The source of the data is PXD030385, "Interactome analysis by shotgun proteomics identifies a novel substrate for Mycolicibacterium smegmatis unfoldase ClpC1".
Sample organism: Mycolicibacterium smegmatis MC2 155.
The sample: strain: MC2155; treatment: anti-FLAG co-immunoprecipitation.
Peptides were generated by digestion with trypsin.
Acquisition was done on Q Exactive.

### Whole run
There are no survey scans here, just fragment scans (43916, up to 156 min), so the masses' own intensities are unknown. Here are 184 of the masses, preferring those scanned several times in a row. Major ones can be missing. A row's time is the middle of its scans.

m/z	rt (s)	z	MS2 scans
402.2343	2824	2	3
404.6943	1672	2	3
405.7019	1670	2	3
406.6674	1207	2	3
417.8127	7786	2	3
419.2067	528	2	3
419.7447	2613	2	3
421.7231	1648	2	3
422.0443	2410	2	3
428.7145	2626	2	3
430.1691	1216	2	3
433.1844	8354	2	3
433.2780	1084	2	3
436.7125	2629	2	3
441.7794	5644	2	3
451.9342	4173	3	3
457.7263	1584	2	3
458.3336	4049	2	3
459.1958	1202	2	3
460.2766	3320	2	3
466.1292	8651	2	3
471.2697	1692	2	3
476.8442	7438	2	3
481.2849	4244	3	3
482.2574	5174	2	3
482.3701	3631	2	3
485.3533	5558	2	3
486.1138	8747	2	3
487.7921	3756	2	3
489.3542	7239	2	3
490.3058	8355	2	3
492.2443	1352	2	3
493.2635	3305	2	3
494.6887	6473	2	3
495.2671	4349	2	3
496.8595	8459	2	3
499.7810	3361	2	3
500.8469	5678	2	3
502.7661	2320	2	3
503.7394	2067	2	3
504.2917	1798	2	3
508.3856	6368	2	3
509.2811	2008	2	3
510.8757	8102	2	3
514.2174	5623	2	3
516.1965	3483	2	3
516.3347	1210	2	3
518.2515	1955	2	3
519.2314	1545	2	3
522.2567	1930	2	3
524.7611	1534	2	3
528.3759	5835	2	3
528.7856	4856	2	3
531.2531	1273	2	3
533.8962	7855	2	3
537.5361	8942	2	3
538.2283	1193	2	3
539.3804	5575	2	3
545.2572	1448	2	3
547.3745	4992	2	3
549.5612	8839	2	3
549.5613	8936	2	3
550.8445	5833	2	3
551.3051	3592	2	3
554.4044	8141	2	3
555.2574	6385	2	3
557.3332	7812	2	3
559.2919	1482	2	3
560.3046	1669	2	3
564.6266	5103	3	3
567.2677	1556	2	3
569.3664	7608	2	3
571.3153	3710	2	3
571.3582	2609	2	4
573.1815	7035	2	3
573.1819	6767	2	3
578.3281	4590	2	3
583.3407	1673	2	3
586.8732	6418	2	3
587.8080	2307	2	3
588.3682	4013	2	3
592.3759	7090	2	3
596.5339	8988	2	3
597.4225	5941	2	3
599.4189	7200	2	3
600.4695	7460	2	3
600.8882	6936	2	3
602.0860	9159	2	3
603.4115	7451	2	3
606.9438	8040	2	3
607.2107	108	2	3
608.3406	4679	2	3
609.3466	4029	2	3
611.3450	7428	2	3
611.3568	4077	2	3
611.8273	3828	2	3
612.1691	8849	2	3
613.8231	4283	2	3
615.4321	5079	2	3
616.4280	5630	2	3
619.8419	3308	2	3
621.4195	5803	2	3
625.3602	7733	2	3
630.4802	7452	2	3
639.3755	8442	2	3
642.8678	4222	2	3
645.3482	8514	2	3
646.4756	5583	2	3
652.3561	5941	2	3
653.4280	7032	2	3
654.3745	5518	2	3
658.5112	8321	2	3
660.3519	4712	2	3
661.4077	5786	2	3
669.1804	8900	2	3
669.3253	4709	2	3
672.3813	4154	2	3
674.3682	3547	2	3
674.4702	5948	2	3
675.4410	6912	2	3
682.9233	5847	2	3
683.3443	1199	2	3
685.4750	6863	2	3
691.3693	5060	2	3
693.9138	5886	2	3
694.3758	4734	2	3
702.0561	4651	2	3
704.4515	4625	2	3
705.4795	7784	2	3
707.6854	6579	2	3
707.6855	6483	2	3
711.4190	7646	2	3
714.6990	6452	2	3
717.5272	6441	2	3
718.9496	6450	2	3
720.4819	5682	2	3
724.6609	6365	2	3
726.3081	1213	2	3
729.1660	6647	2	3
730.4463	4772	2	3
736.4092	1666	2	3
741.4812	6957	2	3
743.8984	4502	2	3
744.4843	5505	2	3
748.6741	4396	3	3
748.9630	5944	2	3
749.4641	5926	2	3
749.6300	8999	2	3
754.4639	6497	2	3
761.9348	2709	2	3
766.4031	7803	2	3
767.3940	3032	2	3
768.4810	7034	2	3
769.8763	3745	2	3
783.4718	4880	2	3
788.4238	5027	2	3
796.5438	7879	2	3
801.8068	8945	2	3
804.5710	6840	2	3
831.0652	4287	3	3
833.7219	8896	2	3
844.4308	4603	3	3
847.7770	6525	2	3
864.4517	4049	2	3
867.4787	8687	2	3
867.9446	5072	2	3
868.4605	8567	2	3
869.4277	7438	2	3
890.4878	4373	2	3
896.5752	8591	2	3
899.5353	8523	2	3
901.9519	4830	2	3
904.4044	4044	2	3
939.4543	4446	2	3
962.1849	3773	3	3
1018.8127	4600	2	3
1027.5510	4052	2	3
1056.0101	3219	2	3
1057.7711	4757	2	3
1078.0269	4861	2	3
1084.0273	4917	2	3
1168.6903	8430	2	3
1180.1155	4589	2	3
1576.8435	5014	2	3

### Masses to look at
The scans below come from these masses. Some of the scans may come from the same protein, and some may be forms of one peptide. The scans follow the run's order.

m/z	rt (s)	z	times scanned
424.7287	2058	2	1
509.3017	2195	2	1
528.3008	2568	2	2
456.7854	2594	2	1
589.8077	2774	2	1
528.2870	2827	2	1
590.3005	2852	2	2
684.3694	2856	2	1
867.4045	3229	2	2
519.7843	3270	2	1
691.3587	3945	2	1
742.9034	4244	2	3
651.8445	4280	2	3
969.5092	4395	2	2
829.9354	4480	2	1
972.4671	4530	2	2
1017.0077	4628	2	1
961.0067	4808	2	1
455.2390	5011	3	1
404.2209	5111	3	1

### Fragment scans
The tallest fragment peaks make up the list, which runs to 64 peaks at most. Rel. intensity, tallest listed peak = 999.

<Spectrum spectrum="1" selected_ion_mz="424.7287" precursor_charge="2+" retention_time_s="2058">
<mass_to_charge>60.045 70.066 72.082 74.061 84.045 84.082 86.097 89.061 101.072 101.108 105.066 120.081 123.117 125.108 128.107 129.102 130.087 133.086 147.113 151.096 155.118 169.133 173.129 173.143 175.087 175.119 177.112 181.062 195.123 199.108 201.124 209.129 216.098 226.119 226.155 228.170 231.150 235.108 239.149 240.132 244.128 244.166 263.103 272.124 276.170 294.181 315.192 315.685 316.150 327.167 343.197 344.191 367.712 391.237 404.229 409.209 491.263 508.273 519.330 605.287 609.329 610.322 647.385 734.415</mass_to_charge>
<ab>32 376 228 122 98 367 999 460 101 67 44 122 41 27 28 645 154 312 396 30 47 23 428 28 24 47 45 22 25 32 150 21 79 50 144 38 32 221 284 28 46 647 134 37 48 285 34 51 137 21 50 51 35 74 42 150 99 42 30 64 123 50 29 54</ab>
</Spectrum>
Annotated peaks: Imm-P at 70.066 | Imm-V at 72.082 | Imm-K-NH3 at 84.082 | Imm-K at 101.108 | Imm-F at 120.081 | y_1-H2O at 129.102 | y_1-NH3 at 130.087 | y_1 at 147.113 | y_2-H2O at 226.155 | a_2 at 235.108 | y_2 at 244.166 | b_2 at 263.103 | internal VKD at 343.197 | b_5 at 605.287
ID: DFVKDPK
ID confidence: good, 90%
Probable second peptide in the scan: LSQKFPK, charge 2, m/z 424.26; its peaks: b_2 at 201.124 | y_3 at 391.237 | y_4 at 519.330 | y_5 at 647.385 | y_6 at 734.415

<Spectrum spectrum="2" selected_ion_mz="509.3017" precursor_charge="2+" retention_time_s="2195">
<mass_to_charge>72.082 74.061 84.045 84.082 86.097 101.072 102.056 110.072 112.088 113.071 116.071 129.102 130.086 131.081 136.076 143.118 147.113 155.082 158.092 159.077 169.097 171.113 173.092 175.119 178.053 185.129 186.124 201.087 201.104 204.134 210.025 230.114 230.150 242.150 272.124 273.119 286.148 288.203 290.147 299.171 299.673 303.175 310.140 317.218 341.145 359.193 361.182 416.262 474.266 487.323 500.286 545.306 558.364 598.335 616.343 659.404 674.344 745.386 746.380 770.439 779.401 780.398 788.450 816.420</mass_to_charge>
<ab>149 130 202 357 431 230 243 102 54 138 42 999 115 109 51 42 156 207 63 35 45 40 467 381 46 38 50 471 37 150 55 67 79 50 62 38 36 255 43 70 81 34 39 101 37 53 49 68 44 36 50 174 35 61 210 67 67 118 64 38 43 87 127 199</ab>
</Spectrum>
Annotated peaks: a_1 at 74.061 | Imm-E-H2O at 84.045 | Imm-K-NH3 at 84.082 | Imm-L/I at 86.097 | Imm-E at 102.056 | y_1-H2O at 129.102 | y_1-NH3 at 130.086 | y_1 at 147.113 | y_2-H2O at 186.124 | y_2 at 204.134 | b_2 at 230.150 | y_3 at 317.218 | b_3 at 359.193 | y_5 at 487.323 | y_6 at 558.364 | y_7 at 659.404 | y_8-H2O at 770.439 | y_8 at 788.450
ID: TKETAGLLGK
ID confidence: firm, 99%

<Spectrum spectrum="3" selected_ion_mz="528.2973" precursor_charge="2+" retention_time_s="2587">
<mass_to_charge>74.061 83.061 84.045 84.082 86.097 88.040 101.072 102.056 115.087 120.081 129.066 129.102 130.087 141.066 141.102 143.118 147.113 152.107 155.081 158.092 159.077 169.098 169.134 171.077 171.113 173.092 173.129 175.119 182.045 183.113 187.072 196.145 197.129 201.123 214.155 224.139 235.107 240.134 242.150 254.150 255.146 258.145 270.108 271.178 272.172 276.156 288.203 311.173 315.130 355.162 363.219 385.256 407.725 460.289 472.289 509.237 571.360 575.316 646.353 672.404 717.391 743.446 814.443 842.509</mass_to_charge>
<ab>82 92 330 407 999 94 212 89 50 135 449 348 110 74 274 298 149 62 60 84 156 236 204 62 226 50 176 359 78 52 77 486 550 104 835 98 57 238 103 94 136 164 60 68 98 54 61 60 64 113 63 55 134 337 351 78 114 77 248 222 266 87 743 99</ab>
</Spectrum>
Annotated peaks: Imm-T at 74.061 | Imm-Q-NH3 at 84.045 | Imm-L/I at 86.097 | Imm-D at 88.040 | a_1 at 101.072 | y_1-NH3 at 158.092 | y_1 at 175.119 | a_2 at 214.155 | b_2-H2O at 224.139 | internal PAA at 240.134 | b_2 at 242.150 | y_2-NH3 at 271.178 | y_2 at 288.203 | internal PAAD at 355.162 | y_8++ at 407.725 | y_4 at 460.289 | y_5 at 575.316 | y_6 at 646.353 | y_7 at 717.391 | y_8 at 814.443
ID: QIPAADATLR
ID confidence: firm, 99%

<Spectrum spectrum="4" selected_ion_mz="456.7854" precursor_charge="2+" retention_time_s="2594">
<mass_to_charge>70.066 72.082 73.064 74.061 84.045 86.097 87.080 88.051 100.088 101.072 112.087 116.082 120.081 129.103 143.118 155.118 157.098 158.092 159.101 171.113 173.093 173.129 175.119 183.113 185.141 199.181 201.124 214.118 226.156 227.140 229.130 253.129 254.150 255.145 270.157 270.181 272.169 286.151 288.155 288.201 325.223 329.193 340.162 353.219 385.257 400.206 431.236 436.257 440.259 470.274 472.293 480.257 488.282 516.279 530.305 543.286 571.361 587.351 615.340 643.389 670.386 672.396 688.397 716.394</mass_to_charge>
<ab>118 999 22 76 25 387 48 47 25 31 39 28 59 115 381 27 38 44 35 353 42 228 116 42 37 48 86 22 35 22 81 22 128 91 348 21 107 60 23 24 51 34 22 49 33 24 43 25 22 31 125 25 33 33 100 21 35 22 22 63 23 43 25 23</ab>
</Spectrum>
Annotated peaks: Imm-V at 72.082 | Imm-L/I at 86.097 | Imm-R-NH3 at 112.087 | a_2 at 129.103 | b_2 at 157.098 | y_1-NH3 at 158.092 | y_1 at 175.119 | y_2-NH3 at 229.130 | b_3 at 270.181 | y_4 at 431.236 | y_5 at 530.305 | y_6 at 643.389
ID: GVIIVNAAR
ID confidence: firm, 98%

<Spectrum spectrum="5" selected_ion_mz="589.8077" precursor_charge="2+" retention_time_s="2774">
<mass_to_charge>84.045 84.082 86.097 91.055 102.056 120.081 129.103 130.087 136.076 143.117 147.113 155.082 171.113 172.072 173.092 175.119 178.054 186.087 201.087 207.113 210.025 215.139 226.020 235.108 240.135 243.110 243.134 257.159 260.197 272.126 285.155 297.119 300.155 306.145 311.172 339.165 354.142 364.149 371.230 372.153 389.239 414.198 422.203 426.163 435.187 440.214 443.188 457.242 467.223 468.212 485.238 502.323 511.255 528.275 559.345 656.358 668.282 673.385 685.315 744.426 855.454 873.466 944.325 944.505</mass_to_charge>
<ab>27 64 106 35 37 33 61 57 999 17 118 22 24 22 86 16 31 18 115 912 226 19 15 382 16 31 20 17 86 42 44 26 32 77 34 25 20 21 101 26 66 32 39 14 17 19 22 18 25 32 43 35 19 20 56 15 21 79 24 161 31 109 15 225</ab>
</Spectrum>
Annotated peaks: Imm-E-H2O at 84.045 | Imm-K-NH3 at 84.082 | Imm-L/I at 86.097 | Imm-E at 102.056 | y_1-H2O at 129.103 | y_1-NH3 at 130.087 | Imm-Y at 136.076 | internal GI-CO at 143.117 | y_1 at 147.113 | internal GI at 171.113 | internal NG at 172.072 | internal AE-CO at 173.092 | internal AN at 186.087 | internal AE at 201.087 | a_2 at 207.113 | internal IE-CO at 215.139 | b_2 at 235.108 | internal ANG at 243.110 | internal IE at 243.134 | y_2 at 260.197 | internal AEA at 272.126 | internal NGI at 285.155 | internal GIE at 300.155 | b_3 at 306.145 | internal YAE at 364.149 | y_3-H2O at 371.230 | internal EANG at 372.153 | y_3 at 389.239 | internal NGIE at 414.198 | b_4 at 435.187 | y_4 at 502.323 | y_5 at 559.345 | y_6-NH3 at 656.358 | y_6 at 673.385 | y_7 at 744.426 | y_8-H2O at 855.454 | y_8 at 873.466 | y_9 at 944.505
ID: AYAEANGIEIK
ID confidence: firm, 99%

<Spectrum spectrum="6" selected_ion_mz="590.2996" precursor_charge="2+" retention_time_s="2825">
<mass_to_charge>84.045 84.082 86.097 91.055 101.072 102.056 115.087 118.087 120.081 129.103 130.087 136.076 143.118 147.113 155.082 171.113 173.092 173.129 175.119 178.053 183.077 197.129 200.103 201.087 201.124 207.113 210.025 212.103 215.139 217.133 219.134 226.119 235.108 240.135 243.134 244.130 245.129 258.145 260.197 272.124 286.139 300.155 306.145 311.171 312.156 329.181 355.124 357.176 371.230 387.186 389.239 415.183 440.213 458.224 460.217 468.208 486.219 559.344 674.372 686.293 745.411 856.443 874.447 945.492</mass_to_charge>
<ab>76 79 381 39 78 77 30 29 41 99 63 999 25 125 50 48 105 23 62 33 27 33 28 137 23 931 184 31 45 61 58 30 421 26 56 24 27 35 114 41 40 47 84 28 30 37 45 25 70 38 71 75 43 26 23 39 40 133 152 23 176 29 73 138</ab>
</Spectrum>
Relative to scan 5, this peptide measures about 0.98 Da heavier. Shared peaks include that scan's b_2, b_3, y_1, y_2, y_3 and y_5. Moved by the same mass: that scan's y_6 to 674.372, y_7 to 745.411, y_8 to 874.447, y_9 to 945.492.
Annotated peaks: Imm-E-H2O at 84.045 | Imm-K-NH3 at 84.082 | Imm-L/I at 86.097 | Imm-E at 102.056 | y_1-H2O at 129.103 | y_1-NH3 at 130.087 | Imm-Y at 136.076 | internal GI-CO at 143.118 | y_1 at 147.113 | internal GI at 171.113 | internal AE-CO at 173.092 | internal AE-H2O at 183.077 | internal AE at 201.087 | a_2 at 207.113 | internal IE-CO at 215.139 | b_2 at 235.108 | internal IE at 243.134 | y_2 at 260.197 | internal AEA at 272.124 | internal N(+0.98)GI at 286.139 | internal GIE at 300.155 | b_3 at 306.145 | internal AN(+0.98)GI at 357.176 | y_3-H2O at 371.230 | y_3 at 389.239 | internal N(+0.98)GIE at 415.183 | y_5 at 559.344 | y_6 at 674.372 | y_7 at 745.411 | y_8-H2O at 856.443 | y_8 at 874.447 | y_9 at 945.492
ID: AYAEAN(+0.98)GIEIK
ID confidence: firm, 99%

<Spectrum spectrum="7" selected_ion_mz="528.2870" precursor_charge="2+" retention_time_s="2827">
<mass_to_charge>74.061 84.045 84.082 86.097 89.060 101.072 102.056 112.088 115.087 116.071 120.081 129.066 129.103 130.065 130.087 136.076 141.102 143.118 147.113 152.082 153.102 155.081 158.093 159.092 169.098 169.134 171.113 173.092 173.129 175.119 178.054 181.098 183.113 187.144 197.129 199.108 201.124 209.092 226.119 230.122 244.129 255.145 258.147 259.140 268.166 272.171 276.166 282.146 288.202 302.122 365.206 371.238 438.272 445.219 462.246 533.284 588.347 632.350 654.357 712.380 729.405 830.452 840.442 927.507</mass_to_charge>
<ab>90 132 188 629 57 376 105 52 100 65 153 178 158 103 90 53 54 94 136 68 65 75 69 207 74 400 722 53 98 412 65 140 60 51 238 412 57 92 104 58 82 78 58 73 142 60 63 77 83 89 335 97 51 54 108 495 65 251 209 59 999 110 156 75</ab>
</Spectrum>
Annotated peaks: Imm-T at 74.061 | a_2 at 101.072 | Imm-R-NH3 at 112.088 | b_2 at 129.066 | y_1-NH3 at 158.093 | Imm-W at 159.092 | y_1 at 175.119 | b_3 at 226.119 | y_2-NH3 at 259.140 | internal PVA at 268.166 | y_2 at 276.166 | y_6++ at 365.206 | y_3-NH3 at 445.219 | y_3 at 462.246 | y_4 at 533.284 | y_5 at 632.350 | y_6-NH3 at 712.380 | y_6 at 729.405 | y_7 at 830.452 | y_8 at 927.507
ID: GAPTPVAWTR
ID confidence: firm, 99%

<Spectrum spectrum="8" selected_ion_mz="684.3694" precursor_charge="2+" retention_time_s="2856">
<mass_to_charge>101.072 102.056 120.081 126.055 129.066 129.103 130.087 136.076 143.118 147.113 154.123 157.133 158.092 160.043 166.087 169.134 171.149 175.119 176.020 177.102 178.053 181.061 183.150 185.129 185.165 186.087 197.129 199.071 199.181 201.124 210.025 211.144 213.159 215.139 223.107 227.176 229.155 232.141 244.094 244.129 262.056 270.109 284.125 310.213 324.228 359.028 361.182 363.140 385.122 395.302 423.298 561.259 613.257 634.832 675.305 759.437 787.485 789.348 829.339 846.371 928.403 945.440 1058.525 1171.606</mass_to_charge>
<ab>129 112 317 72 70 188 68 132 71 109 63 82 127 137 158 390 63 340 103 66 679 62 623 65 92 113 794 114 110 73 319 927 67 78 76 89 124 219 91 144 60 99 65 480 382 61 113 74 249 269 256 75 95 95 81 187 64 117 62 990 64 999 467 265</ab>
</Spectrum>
Annotated peaks: Imm-E at 102.056 | y_1-NH3 at 158.092 | a_2 at 169.134 | y_1 at 175.119 | internal PL-CO at 183.150 | internal IV-CO at 185.165 | internal NA at 186.087 | b_2 at 197.129 | internal LI-CO at 199.181 | internal PL at 211.144 | internal IV at 213.159 | internal LI at 227.176 | y_2 at 232.141 | b_3 at 310.213 | internal PLI at 324.228 | y_3 at 361.182 | a_4 at 395.302 | b_4 at 423.298 | y_5 at 561.259 | y_12++ at 634.832 | y_6 at 675.305 | y_7 at 789.348 | y_8-NH3 at 829.339 | y_8 at 846.371 | y_9 at 945.440 | y_10 at 1058.525 | y_11 at 1171.606
ID: VPLIVGNNAEEGR
ID confidence: firm, 99%

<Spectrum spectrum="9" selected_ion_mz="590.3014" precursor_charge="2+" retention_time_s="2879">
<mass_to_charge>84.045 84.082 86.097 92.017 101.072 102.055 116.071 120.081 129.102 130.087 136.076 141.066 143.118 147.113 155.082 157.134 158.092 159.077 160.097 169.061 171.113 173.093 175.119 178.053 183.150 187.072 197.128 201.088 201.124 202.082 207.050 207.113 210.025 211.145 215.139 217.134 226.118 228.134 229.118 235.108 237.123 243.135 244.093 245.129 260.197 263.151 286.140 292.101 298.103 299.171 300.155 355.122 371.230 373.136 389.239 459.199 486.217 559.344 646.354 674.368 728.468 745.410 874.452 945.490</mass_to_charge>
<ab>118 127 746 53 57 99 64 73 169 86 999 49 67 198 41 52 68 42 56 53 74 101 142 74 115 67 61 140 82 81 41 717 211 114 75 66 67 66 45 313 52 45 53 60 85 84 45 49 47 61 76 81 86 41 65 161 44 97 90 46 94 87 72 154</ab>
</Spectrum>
The same precursor as scan 6. Shared peaks include that scan's y_1, y_2, y_3, y_5, y_6, y_7, y_8 and y_9.
Annotated peaks: Imm-E-H2O at 84.045 | Imm-K-NH3 at 84.082 | Imm-L/I at 86.097 | Imm-E at 102.055 | y_1-H2O at 129.102 | y_1-NH3 at 130.087 | Imm-Y at 136.076 | internal GI-CO at 143.118 | y_1 at 147.113 | internal AN(+0.98)-CO at 159.077 | internal GI at 171.113 | internal AE-CO at 173.093 | internal AN(+0.98) at 187.072 | internal AE at 201.088 | a_2 at 207.113 | internal IE-CO at 215.139 | b_2 at 235.108 | internal IE at 243.135 | internal AN(+0.98)G at 244.093 | y_2 at 260.197 | internal N(+0.98)GI at 286.140 | internal GIE at 300.155 | y_3-H2O at 371.230 | internal EAN(+0.98)G at 373.136 | y_3 at 389.239 | y_5 at 559.344 | y_6 at 674.368 | y_7 at 745.410 | y_8 at 874.452 | y_9 at 945.490
ID: AYAEAN(+0.98)GIEIK
ID confidence: firm, 99%

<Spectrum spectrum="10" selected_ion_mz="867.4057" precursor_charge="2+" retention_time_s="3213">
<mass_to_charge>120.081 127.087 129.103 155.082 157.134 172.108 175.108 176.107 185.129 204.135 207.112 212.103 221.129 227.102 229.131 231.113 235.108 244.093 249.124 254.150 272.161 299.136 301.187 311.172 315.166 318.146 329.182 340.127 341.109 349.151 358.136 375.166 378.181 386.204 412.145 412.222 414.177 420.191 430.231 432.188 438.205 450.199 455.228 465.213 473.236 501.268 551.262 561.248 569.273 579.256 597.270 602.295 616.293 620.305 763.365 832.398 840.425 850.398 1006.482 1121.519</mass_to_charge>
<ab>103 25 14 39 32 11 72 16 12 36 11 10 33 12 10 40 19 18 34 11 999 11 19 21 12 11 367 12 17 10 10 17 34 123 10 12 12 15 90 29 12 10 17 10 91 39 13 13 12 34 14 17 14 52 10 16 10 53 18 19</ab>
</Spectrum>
Annotated peaks: Imm-F at 120.081 | y_1-H2O at 129.103 | a_2 at 157.134 | b_2 at 185.129 | y_2 at 204.135 | y_3-H2O at 315.166 | y_4-H2O at 412.222 | y_4 at 430.231 | y_5 at 501.268 | y_6 at 616.293 | y_7 at 763.365 | y_8 at 850.398 | y_10 at 1006.482 | y_11 at 1121.519
ID: AIQDNADGVSFDAPEGK
ID confidence: firm, 99%

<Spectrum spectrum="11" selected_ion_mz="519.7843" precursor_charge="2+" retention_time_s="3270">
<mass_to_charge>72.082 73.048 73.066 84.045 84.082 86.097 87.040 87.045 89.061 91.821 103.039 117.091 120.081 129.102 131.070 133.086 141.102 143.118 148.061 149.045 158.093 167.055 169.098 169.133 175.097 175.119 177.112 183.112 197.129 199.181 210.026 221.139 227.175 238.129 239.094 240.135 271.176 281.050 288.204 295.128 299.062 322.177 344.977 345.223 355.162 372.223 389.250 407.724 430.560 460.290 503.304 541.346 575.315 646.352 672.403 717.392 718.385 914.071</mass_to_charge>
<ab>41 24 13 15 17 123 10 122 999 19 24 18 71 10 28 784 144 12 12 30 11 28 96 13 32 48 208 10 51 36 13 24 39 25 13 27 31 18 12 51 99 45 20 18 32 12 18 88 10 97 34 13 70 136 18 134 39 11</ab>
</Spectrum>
Against scan 3, this peptide measures about 17.03 Da lighter. Shared peaks include that scan's y_1, y_2, y_4, y_5, y_6, y_7 and y_8++.
Annotated peaks: a_1 at 84.045 | Imm-L/I at 86.097 | y_1-NH3 at 158.093 | y_1 at 175.119 | a_2 at 197.129 | internal PAA at 240.135 | y_2-NH3 at 271.176 | y_2 at 288.204 | b_3 at 322.177 | internal PAAD at 355.162 | y_3-NH3 at 372.223 | y_3 at 389.250 | y_8++ at 407.724 | y_4 at 460.290 | y_5 at 575.315 | y_6 at 646.352 | y_7 at 717.392
ID: (-17.03)-QIPAADATLR
ID confidence: firm, 99%

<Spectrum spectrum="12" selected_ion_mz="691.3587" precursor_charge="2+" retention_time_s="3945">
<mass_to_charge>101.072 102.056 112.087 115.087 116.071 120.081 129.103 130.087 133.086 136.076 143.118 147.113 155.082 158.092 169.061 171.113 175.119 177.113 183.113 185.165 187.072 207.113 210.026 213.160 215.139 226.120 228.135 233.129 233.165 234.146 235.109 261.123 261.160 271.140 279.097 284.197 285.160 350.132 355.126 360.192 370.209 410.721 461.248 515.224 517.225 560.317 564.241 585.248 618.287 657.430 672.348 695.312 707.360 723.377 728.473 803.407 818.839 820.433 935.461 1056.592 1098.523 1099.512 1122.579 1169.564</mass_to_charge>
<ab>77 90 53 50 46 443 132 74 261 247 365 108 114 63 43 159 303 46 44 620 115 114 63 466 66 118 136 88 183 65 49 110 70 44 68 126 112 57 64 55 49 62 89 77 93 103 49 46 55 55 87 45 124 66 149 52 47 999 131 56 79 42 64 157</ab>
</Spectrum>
Annotated peaks: Imm-Q at 101.072 | Imm-R-NH3 at 112.087 | Imm-Y at 136.076 | internal VA-CO at 143.118 | y_1-NH3 at 158.092 | internal VA at 171.113 | y_1 at 175.119 | a_2 at 185.165 | internal AY-CO at 207.113 | b_2 at 213.160 | internal PY-CO at 233.129 | internal AY at 235.109 | internal PY at 261.123 | internal YD at 279.097 | b_3 at 284.197 | internal PYV at 360.192 | y_7++ at 410.721 | y_4 at 461.248 | y_5 at 560.317 | y_6 at 723.377 | y_7-NH3 at 803.407 | y_7 at 820.433 | y_8 at 935.461 | y_9 at 1098.523 | y_10 at 1169.564
ID: IVAYDPYVSQAR
ID confidence: firm, 99%

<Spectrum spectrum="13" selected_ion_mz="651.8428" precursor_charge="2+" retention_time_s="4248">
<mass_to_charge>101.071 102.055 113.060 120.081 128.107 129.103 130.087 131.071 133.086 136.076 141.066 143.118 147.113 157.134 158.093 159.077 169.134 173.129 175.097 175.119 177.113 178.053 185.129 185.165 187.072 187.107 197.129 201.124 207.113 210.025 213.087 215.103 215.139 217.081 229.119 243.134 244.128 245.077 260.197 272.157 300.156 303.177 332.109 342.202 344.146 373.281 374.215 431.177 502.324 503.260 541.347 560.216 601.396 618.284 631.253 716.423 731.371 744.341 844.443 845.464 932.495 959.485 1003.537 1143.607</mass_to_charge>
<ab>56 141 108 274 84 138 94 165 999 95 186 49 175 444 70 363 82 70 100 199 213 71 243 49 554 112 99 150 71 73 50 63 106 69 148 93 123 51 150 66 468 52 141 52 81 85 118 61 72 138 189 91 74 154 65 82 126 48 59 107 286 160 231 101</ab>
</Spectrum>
Annotated peaks: Imm-E at 102.055 | y_1-H2O at 129.103 | y_1-NH3 at 130.087 | y_1 at 147.113 | a_2 at 159.077 | b_2 at 187.072 | y_2 at 260.197 | b_3 at 300.156 | internal SED at 332.109 | internal VEI at 342.202 | internal EDV at 344.146 | y_3 at 373.281 | internal SEDV at 431.177 | y_4 at 502.324 | y_5 at 601.396 | y_6 at 716.423 | y_7 at 845.464 | y_8 at 932.495 | y_9 at 1003.537
ID: GELASEDVEILK
ID confidence: firm, 99%

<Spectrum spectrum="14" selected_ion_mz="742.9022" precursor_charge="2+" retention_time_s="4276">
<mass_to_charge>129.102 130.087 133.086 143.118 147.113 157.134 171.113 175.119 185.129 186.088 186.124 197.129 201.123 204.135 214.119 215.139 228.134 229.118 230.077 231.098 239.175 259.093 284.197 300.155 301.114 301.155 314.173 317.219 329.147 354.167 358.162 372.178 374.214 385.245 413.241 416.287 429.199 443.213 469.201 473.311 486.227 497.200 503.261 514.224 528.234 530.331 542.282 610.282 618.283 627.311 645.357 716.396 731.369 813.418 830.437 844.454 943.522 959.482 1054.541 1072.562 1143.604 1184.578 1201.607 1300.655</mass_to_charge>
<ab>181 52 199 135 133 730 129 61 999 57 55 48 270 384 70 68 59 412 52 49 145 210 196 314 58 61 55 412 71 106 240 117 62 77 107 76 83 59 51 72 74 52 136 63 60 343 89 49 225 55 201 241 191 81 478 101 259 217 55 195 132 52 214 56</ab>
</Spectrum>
Annotated peaks: y_1-H2O at 129.102 | y_1-NH3 at 130.087 | internal AV-CO at 143.118 | y_1 at 147.113 | a_2 at 157.134 | internal AV at 171.113 | b_2 at 185.129 | internal NA at 186.088 | y_2-H2O at 186.124 | internal VE-CO at 201.123 | y_2 at 204.135 | internal GGV at 214.119 | internal IN at 228.134 | internal VE at 229.118 | internal DGG at 230.077 | internal EE-CO at 231.098 | internal EE at 259.093 | b_3 at 284.197 | internal AVE at 300.155 | internal NAD at 301.114 | y_3 at 317.219 | internal DGGV at 329.147 | internal EEI-H2O at 354.167 | internal VEE at 358.162 | internal EEI at 372.178 | a_4 at 385.245 | b_4 at 413.241 | y_4 at 416.287 | internal AVEE at 429.199 | y_5 at 473.311 | y_6 at 530.331 | b_5 at 542.282 | y_7 at 645.357 | y_8 at 716.396 | y_9-NH3 at 813.418 | y_9 at 830.437 | y_10 at 943.522 | y_11 at 1072.562 | y_12-NH3 at 1184.578 | y_12 at 1201.607
ID: LAVEEINADGGVLGK
ID confidence: firm, 99%

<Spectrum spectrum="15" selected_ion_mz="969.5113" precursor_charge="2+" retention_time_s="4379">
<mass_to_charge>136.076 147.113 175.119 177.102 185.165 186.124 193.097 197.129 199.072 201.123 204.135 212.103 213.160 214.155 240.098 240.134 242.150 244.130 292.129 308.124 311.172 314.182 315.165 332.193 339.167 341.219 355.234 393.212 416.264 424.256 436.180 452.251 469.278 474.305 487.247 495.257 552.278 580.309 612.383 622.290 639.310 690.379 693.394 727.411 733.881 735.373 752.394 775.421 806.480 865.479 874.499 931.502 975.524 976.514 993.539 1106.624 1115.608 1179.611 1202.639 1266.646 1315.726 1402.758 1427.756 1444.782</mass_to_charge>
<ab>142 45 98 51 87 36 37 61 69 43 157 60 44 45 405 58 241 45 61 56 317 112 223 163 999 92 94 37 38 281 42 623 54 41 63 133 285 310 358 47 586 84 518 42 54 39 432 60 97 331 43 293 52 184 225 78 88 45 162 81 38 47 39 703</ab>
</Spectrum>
Annotated peaks: y_1 at 175.119 | b_3 at 244.130 | y_4 at 474.305 | y_6 at 690.379 | y_14++ at 733.881 | y_8 at 874.499 | y_11-CH4SO at 1115.608 | y_11 at 1179.611 | y_12-CH4SO at 1202.639 | y_12 at 1266.646 | y_13-CH4SO at 1315.726 | y_14-CH4SO at 1402.758
ID: VGSLNSLSGTM(+15.99)AISEVTVR selected as M+1
ID confidence: tentative, 50%
Lower-ranked matches: something else (tentative, 50%)

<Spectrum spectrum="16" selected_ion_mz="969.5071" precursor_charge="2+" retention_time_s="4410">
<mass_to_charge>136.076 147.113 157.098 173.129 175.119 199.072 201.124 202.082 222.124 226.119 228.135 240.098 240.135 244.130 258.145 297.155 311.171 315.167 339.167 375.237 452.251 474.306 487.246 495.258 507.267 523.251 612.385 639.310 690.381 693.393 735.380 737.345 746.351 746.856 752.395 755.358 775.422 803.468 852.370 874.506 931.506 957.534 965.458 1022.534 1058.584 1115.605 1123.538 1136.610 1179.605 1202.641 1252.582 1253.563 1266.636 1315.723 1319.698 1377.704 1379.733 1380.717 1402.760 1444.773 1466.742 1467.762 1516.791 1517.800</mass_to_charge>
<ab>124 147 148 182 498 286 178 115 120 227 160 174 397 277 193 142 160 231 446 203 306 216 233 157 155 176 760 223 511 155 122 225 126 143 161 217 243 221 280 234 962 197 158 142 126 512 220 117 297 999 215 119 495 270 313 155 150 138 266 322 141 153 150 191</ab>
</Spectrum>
Annotated peaks: b_2 at 157.098 | y_1 at 175.119 | b_3-H2O at 226.119 | internal GSL-H2O at 240.135 | b_3 at 244.130 | internal GSL at 258.145 | internal SLN-H2O at 297.155 | internal SLN at 315.167 | y_3 at 375.237 | y_4 at 474.306 | y_6 at 690.381 | y_7 at 803.468 | y_8 at 874.506 | y_9-CH4SO at 957.534 | y_10-CH4SO at 1058.584 | y_11-CH4SO at 1115.605 | y_11 at 1179.605 | y_12-CH4SO at 1202.641 | y_12 at 1266.636 | y_13-CH4SO at 1315.723 | y_13 at 1379.733 | y_14-CH4SO at 1402.760 | y_14 at 1466.742
ID: VGSLNSLSGTM(+15.99)AISEVTVR selected as M+1
ID confidence: firm, 98%

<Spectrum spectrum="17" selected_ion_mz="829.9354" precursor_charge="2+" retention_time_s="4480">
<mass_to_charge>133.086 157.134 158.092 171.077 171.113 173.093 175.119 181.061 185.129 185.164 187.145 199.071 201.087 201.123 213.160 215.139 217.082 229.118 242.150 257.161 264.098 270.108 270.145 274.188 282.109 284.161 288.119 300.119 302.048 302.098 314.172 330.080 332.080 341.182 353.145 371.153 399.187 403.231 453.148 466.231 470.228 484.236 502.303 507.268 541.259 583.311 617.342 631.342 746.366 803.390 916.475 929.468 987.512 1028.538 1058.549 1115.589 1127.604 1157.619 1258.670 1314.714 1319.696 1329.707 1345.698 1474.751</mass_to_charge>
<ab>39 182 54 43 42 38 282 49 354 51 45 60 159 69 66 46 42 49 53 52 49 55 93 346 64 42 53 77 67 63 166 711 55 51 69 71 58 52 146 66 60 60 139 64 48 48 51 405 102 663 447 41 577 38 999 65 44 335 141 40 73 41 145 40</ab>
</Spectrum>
Annotated peaks: a_2 at 157.134 | y_1-NH3 at 158.092 | internal VA at 171.113 | internal AE-CO at 173.093 | y_1 at 175.119 | b_2 at 185.129 | internal ES-H2O at 199.071 | internal AE at 201.087 | internal TV at 201.123 | internal ES at 217.082 | internal EV at 229.118 | internal VAA at 242.150 | y_2-NH3 at 257.161 | internal AES-H2O at 270.108 | y_2 at 274.188 | internal AES at 288.119 | internal GDE at 302.098 | b_3 at 314.172 | y_3 at 403.231 | b_5-H2O at 484.236 | y_4 at 502.303 | b_6-H2O at 583.311 | y_5 at 631.342 | y_6 at 746.366 | y_7 at 803.390 | y_8 at 916.475 | y_9 at 987.512 | y_10 at 1058.549 | y_11 at 1157.619 | y_12 at 1258.670 | y_13 at 1345.698 | y_14 at 1474.751
ID: LAESTVAALGDEVEVR
ID confidence: firm, 99%

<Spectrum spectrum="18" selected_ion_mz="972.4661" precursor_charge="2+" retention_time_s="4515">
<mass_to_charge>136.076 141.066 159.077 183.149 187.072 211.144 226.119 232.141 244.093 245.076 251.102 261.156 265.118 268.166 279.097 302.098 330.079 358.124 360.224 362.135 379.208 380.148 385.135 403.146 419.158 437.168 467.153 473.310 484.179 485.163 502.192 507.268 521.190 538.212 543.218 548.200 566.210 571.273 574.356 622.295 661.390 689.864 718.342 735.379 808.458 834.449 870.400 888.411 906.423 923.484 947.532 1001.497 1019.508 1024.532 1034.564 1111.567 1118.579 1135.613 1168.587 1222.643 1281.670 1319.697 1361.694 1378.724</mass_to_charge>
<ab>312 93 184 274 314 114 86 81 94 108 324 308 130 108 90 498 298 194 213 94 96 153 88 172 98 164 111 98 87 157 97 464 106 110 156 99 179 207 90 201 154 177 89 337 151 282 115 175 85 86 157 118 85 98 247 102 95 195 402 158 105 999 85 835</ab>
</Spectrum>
Annotated peaks: Imm-Y at 136.076 | a_2 at 159.077 | b_2 at 187.072 | y_2 at 261.156 | internal PLG at 268.166 | b_3 at 302.098 | y_3 at 360.224 | internal DYT-H2O at 362.135 | internal DYT at 380.148 | y_4 at 473.310 | a_5 at 538.212 | b_5-H2O at 548.200 | b_5 at 566.210 | internal PLGSTD at 571.273 | y_5 at 574.356 | y_6 at 661.390 | y_13++ at 689.864 | y_7 at 808.458 | y_8 at 923.484 | y_9 at 1024.532 | y_10 at 1111.567 | y_11 at 1168.587 | y_12 at 1281.670 | y_13-NH3 at 1361.694 | y_13 at 1378.724
ID: GEDYTPLGSTDFSTIVNK
ID confidence: good, 95%

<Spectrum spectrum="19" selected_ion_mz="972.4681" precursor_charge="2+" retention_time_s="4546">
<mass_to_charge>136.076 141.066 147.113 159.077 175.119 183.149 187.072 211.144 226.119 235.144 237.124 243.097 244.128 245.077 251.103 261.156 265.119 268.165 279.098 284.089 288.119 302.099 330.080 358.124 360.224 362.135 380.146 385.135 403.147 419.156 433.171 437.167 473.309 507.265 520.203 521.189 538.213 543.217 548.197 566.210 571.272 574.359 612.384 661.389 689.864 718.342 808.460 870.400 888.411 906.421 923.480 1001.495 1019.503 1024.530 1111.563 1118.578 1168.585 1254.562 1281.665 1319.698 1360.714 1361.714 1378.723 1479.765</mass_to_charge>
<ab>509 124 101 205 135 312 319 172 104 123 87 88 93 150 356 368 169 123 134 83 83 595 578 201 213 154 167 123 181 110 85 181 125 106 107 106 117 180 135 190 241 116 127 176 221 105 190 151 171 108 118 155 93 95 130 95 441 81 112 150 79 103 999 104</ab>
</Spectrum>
Same precursor as scan 18. Shared peaks include that scan's y_7, y_8, y_9, y_10, y_11, y_12, y_13 and y_13++.
Annotated peaks: Imm-Y at 136.076 | y_1 at 147.113 | a_2 at 159.077 | internal PL-CO at 183.149 | b_2 at 187.072 | internal PL at 211.144 | internal YT-CO at 237.124 | y_2-NH3 at 244.128 | internal ED at 245.077 | internal DY-CO at 251.103 | y_2 at 261.156 | internal YT at 265.119 | internal PLG at 268.165 | internal DY at 279.098 | b_3-H2O at 284.089 | b_3 at 302.099 | y_3 at 360.224 | internal DYT-H2O at 362.135 | internal DYT at 380.146 | y_4 at 473.309 | a_5 at 538.213 | b_5-H2O at 548.197 | b_5 at 566.210 | internal PLGSTD at 571.272 | y_5 at 574.359 | y_6 at 661.389 | y_13++ at 689.864 | y_7 at 808.460 | y_8 at 923.480 | y_9 at 1024.530 | y_10 at 1111.563 | y_11 at 1168.585 | y_12 at 1281.665 | y_13-H2O at 1360.714 | y_13-H2O isotope at 1361.714 | y_13 at 1378.723 | y_14 at 1479.765
ID: GEDYTPLGSTDFSTIVNK
ID confidence: firm, 99%

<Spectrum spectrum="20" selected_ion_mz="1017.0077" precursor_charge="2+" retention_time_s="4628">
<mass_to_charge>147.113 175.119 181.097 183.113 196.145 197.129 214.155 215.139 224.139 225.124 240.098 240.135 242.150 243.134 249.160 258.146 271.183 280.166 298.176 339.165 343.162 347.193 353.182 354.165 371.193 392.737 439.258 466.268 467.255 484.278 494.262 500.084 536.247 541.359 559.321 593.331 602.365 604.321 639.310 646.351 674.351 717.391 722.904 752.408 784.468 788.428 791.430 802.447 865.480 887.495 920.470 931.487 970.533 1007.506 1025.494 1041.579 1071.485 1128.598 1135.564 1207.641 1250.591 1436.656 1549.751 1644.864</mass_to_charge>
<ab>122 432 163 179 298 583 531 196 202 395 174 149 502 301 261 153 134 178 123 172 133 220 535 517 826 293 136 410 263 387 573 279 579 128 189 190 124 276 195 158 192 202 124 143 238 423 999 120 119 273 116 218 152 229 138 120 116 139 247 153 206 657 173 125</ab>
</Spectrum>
Annotated peaks: y_1 at 147.113 | a_2 at 214.155 | internal IE-CO at 215.139 | b_2-H2O at 224.139 | b_2-NH3 at 225.124 | b_2 at 242.150 | internal IE at 243.134 | y_2-H2O at 258.146 | internal PTV-H2O at 280.166 | internal PTV at 298.176 | y_3 at 347.193 | b_3-H2O at 353.182 | b_3-NH3 at 354.165 | b_3 at 371.193 | b_4-H2O at 466.268 | b_4-NH3 at 467.255 | b_4 at 484.278 | y_4 at 494.262 | y_5 at 593.331 | y_7 at 791.430 | y_8 at 920.470 | y_9 at 1007.506 | y_11 at 1135.564 | y_12 at 1250.591 | y_14 at 1436.656 | y_15 at 1549.751
ID: QIELIGEDGASEPTVFAEK
ID confidence: firm, 99%

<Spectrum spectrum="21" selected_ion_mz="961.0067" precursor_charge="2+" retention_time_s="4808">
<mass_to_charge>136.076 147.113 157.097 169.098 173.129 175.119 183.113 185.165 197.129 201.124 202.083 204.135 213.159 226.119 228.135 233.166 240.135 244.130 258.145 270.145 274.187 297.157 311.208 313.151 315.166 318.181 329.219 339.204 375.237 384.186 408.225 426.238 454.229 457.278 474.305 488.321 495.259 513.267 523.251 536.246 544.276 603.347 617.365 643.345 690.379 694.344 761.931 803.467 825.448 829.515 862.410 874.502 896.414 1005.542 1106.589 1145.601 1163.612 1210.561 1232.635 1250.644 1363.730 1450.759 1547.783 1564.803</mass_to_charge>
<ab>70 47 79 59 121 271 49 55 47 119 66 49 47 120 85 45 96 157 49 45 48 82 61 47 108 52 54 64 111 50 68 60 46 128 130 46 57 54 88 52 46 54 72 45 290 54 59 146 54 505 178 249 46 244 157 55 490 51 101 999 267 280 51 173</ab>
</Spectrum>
Annotated peaks: b_2 at 157.097 | internal SL-CO at 173.129 | y_1 at 175.119 | internal SL-H2O at 183.113 | internal SL at 201.124 | internal NS at 202.083 | b_3-H2O at 226.119 | internal LN at 228.135 | internal GSL-H2O at 240.135 | b_3 at 244.130 | internal GSL at 258.145 | y_2 at 274.187 | internal SLN-H2O at 297.157 | internal SLN at 315.166 | b_4-H2O at 339.204 | y_3 at 375.237 | b_5-NH3 at 454.229 | y_4-NH3 at 457.278 | y_4 at 474.305 | y_5 at 603.347 | y_6 at 690.379 | y_7 at 803.467 | y_8 at 874.502 | y_9 at 1005.542 | y_10 at 1106.589 | y_11-H2O at 1145.601 | y_11 at 1163.612 | y_12-H2O at 1232.635 | y_12 at 1250.644 | y_13 at 1363.730 | y_14 at 1450.759 | y_15-NH3 at 1547.783 | y_15 at 1564.803
ID: VGSLNSLSGTMAISEVTVR
ID confidence: firm, 99%

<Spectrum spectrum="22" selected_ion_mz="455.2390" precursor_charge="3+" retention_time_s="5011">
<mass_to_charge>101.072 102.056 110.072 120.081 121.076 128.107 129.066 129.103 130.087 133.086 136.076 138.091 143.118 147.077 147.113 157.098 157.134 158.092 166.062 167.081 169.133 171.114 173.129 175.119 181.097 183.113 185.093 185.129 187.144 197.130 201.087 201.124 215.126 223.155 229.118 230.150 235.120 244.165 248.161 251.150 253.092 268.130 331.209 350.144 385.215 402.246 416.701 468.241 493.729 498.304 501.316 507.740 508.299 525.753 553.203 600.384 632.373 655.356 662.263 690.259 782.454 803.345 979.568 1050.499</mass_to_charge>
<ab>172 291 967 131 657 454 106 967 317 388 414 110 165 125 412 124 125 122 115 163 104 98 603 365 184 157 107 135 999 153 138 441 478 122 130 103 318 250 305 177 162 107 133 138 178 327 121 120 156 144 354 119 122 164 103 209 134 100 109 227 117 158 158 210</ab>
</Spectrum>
Annotated peaks: Imm-E at 102.056 | Imm-H at 110.072 | y_1-H2O at 129.103 | y_1-NH3 at 130.087 | y_1 at 147.113 | a_2 at 173.129 | b_2-H2O at 183.113 | b_2 at 201.124 | y_2-H2O at 230.150 | y_2 at 248.161 | y_8++ at 468.241 | y_4 at 498.304 | y_9++ at 525.753 | y_9 at 1050.499
ID: VTIDGENHHITK
ID confidence: firm, 99%

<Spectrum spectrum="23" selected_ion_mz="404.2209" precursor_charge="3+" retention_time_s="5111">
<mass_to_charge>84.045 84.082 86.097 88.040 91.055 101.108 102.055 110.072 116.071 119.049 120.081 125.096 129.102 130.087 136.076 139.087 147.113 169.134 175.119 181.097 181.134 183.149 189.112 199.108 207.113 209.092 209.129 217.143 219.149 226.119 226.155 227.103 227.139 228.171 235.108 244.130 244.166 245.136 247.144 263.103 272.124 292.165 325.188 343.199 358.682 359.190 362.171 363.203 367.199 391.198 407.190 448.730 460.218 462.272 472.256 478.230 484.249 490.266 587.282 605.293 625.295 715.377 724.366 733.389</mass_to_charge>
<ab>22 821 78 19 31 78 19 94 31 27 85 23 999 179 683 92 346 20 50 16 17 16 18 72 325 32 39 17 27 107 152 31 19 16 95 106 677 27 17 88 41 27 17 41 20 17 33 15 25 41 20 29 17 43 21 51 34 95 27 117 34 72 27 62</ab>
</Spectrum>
Relative to scan 1, the neutral mass is about 362.20 Da heavier. Shared peaks include scan 1's y_1 and y_2. Shifted by that mass: scan 1's b_2 to 625.295 (b_5 here).
Annotated peaks: Imm-K-NH3 at 84.082 | Imm-D at 88.040 | Imm-K at 101.108 | Imm-F at 120.081 | y_1-H2O at 129.102 | y_1-NH3 at 130.087 | Imm-Y at 136.076 | y_1 at 147.113 | a_2 at 207.113 | y_2-H2O at 226.155 | y_2-NH3 at 227.139 | b_2 at 235.108 | y_2 at 244.166 | internal VKD at 343.199 | y_3 at 359.190 | internal DFV at 362.171 | b_3 at 363.203 | internal KDF at 391.198 | internal YKD at 407.190 | b_4-H2O at 460.218 | b_4 at 478.230 | b_8++ at 484.249 | internal KDFV at 490.266 | b_5 at 625.295 | b_6 at 724.366
ID: AYKDFVKDPK
ID confidence: firm, 99%

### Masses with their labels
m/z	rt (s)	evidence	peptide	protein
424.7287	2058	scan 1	DFVKDPK	Extracellular ligand-binding receptor (I7G843)
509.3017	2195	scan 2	TKETAGLLGK	serA
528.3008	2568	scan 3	QIPAADATLR	serA
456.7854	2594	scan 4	GVIIVNAAR	serA
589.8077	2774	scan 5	AYAEANGIEIK	Extracellular ligand-binding receptor (I7G843)
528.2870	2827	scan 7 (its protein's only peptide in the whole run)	GAPTPVAWTR	ATP/GTP-binding site motif A (I7G5W6) (rests on one peptide)
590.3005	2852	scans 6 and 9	AYAEAN(+0.98)GIEIK	Extracellular ligand-binding receptor (I7G843)
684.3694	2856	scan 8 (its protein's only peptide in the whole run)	VPLIVGNNAEEGR	Carboxylic ester hydrolase (A0QZ01) (rests on one peptide)
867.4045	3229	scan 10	AIQDNADGVSFDAPEGK	Extracellular ligand-binding receptor (I7G843)
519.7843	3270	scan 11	(-17.03)-QIPAADATLR	serA
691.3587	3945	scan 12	IVAYDPYVSQAR	serA
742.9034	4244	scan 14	LAVEEINADGGVLGK	Extracellular ligand-binding receptor (I7G843)
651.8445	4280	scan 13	GELASEDVEILK	serA
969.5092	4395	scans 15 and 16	VGSLNSLSGTM(+15.99)AISEVTVR selected as M+1	Extracellular ligand-binding receptor (I7G843)
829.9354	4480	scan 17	LAESTVAALGDEVEVR	serA
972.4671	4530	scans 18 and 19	GEDYTPLGSTDFSTIVNK	Extracellular ligand-binding receptor (I7G843)
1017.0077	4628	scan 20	QIELIGEDGASEPTVFAEK	Extracellular ligand-binding receptor (I7G843)
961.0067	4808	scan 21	VGSLNSLSGTMAISEVTVR	Extracellular ligand-binding receptor (I7G843)
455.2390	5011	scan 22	VTIDGENHHITK	Extracellular ligand-binding receptor (I7G843)
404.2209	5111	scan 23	AYKDFVKDPK	Extracellular ligand-binding receptor (I7G843)

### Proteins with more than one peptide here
- Scans 1, 5, 6, 9, 10, 14, 16, 18, 19, 20, 21, 22 and 23: 9 peptides of Extracellular ligand-binding receptor (MSMEI_2907, I7G843). These scans cover residues 55-73, 78-111, 207-235, 314-323 and 354-382 of its 422 residues. Scan 15 may belong here too.
- Scans 2, 3, 4, 11, 12, 13 and 17: 6 peptides of D-3-phosphoglycerate dehydrogenase (serA, I7FJ29). These scans cover residues 12-27, 116-125, 167-178, 206-215, 224-232 and 354-365 of its 528 residues.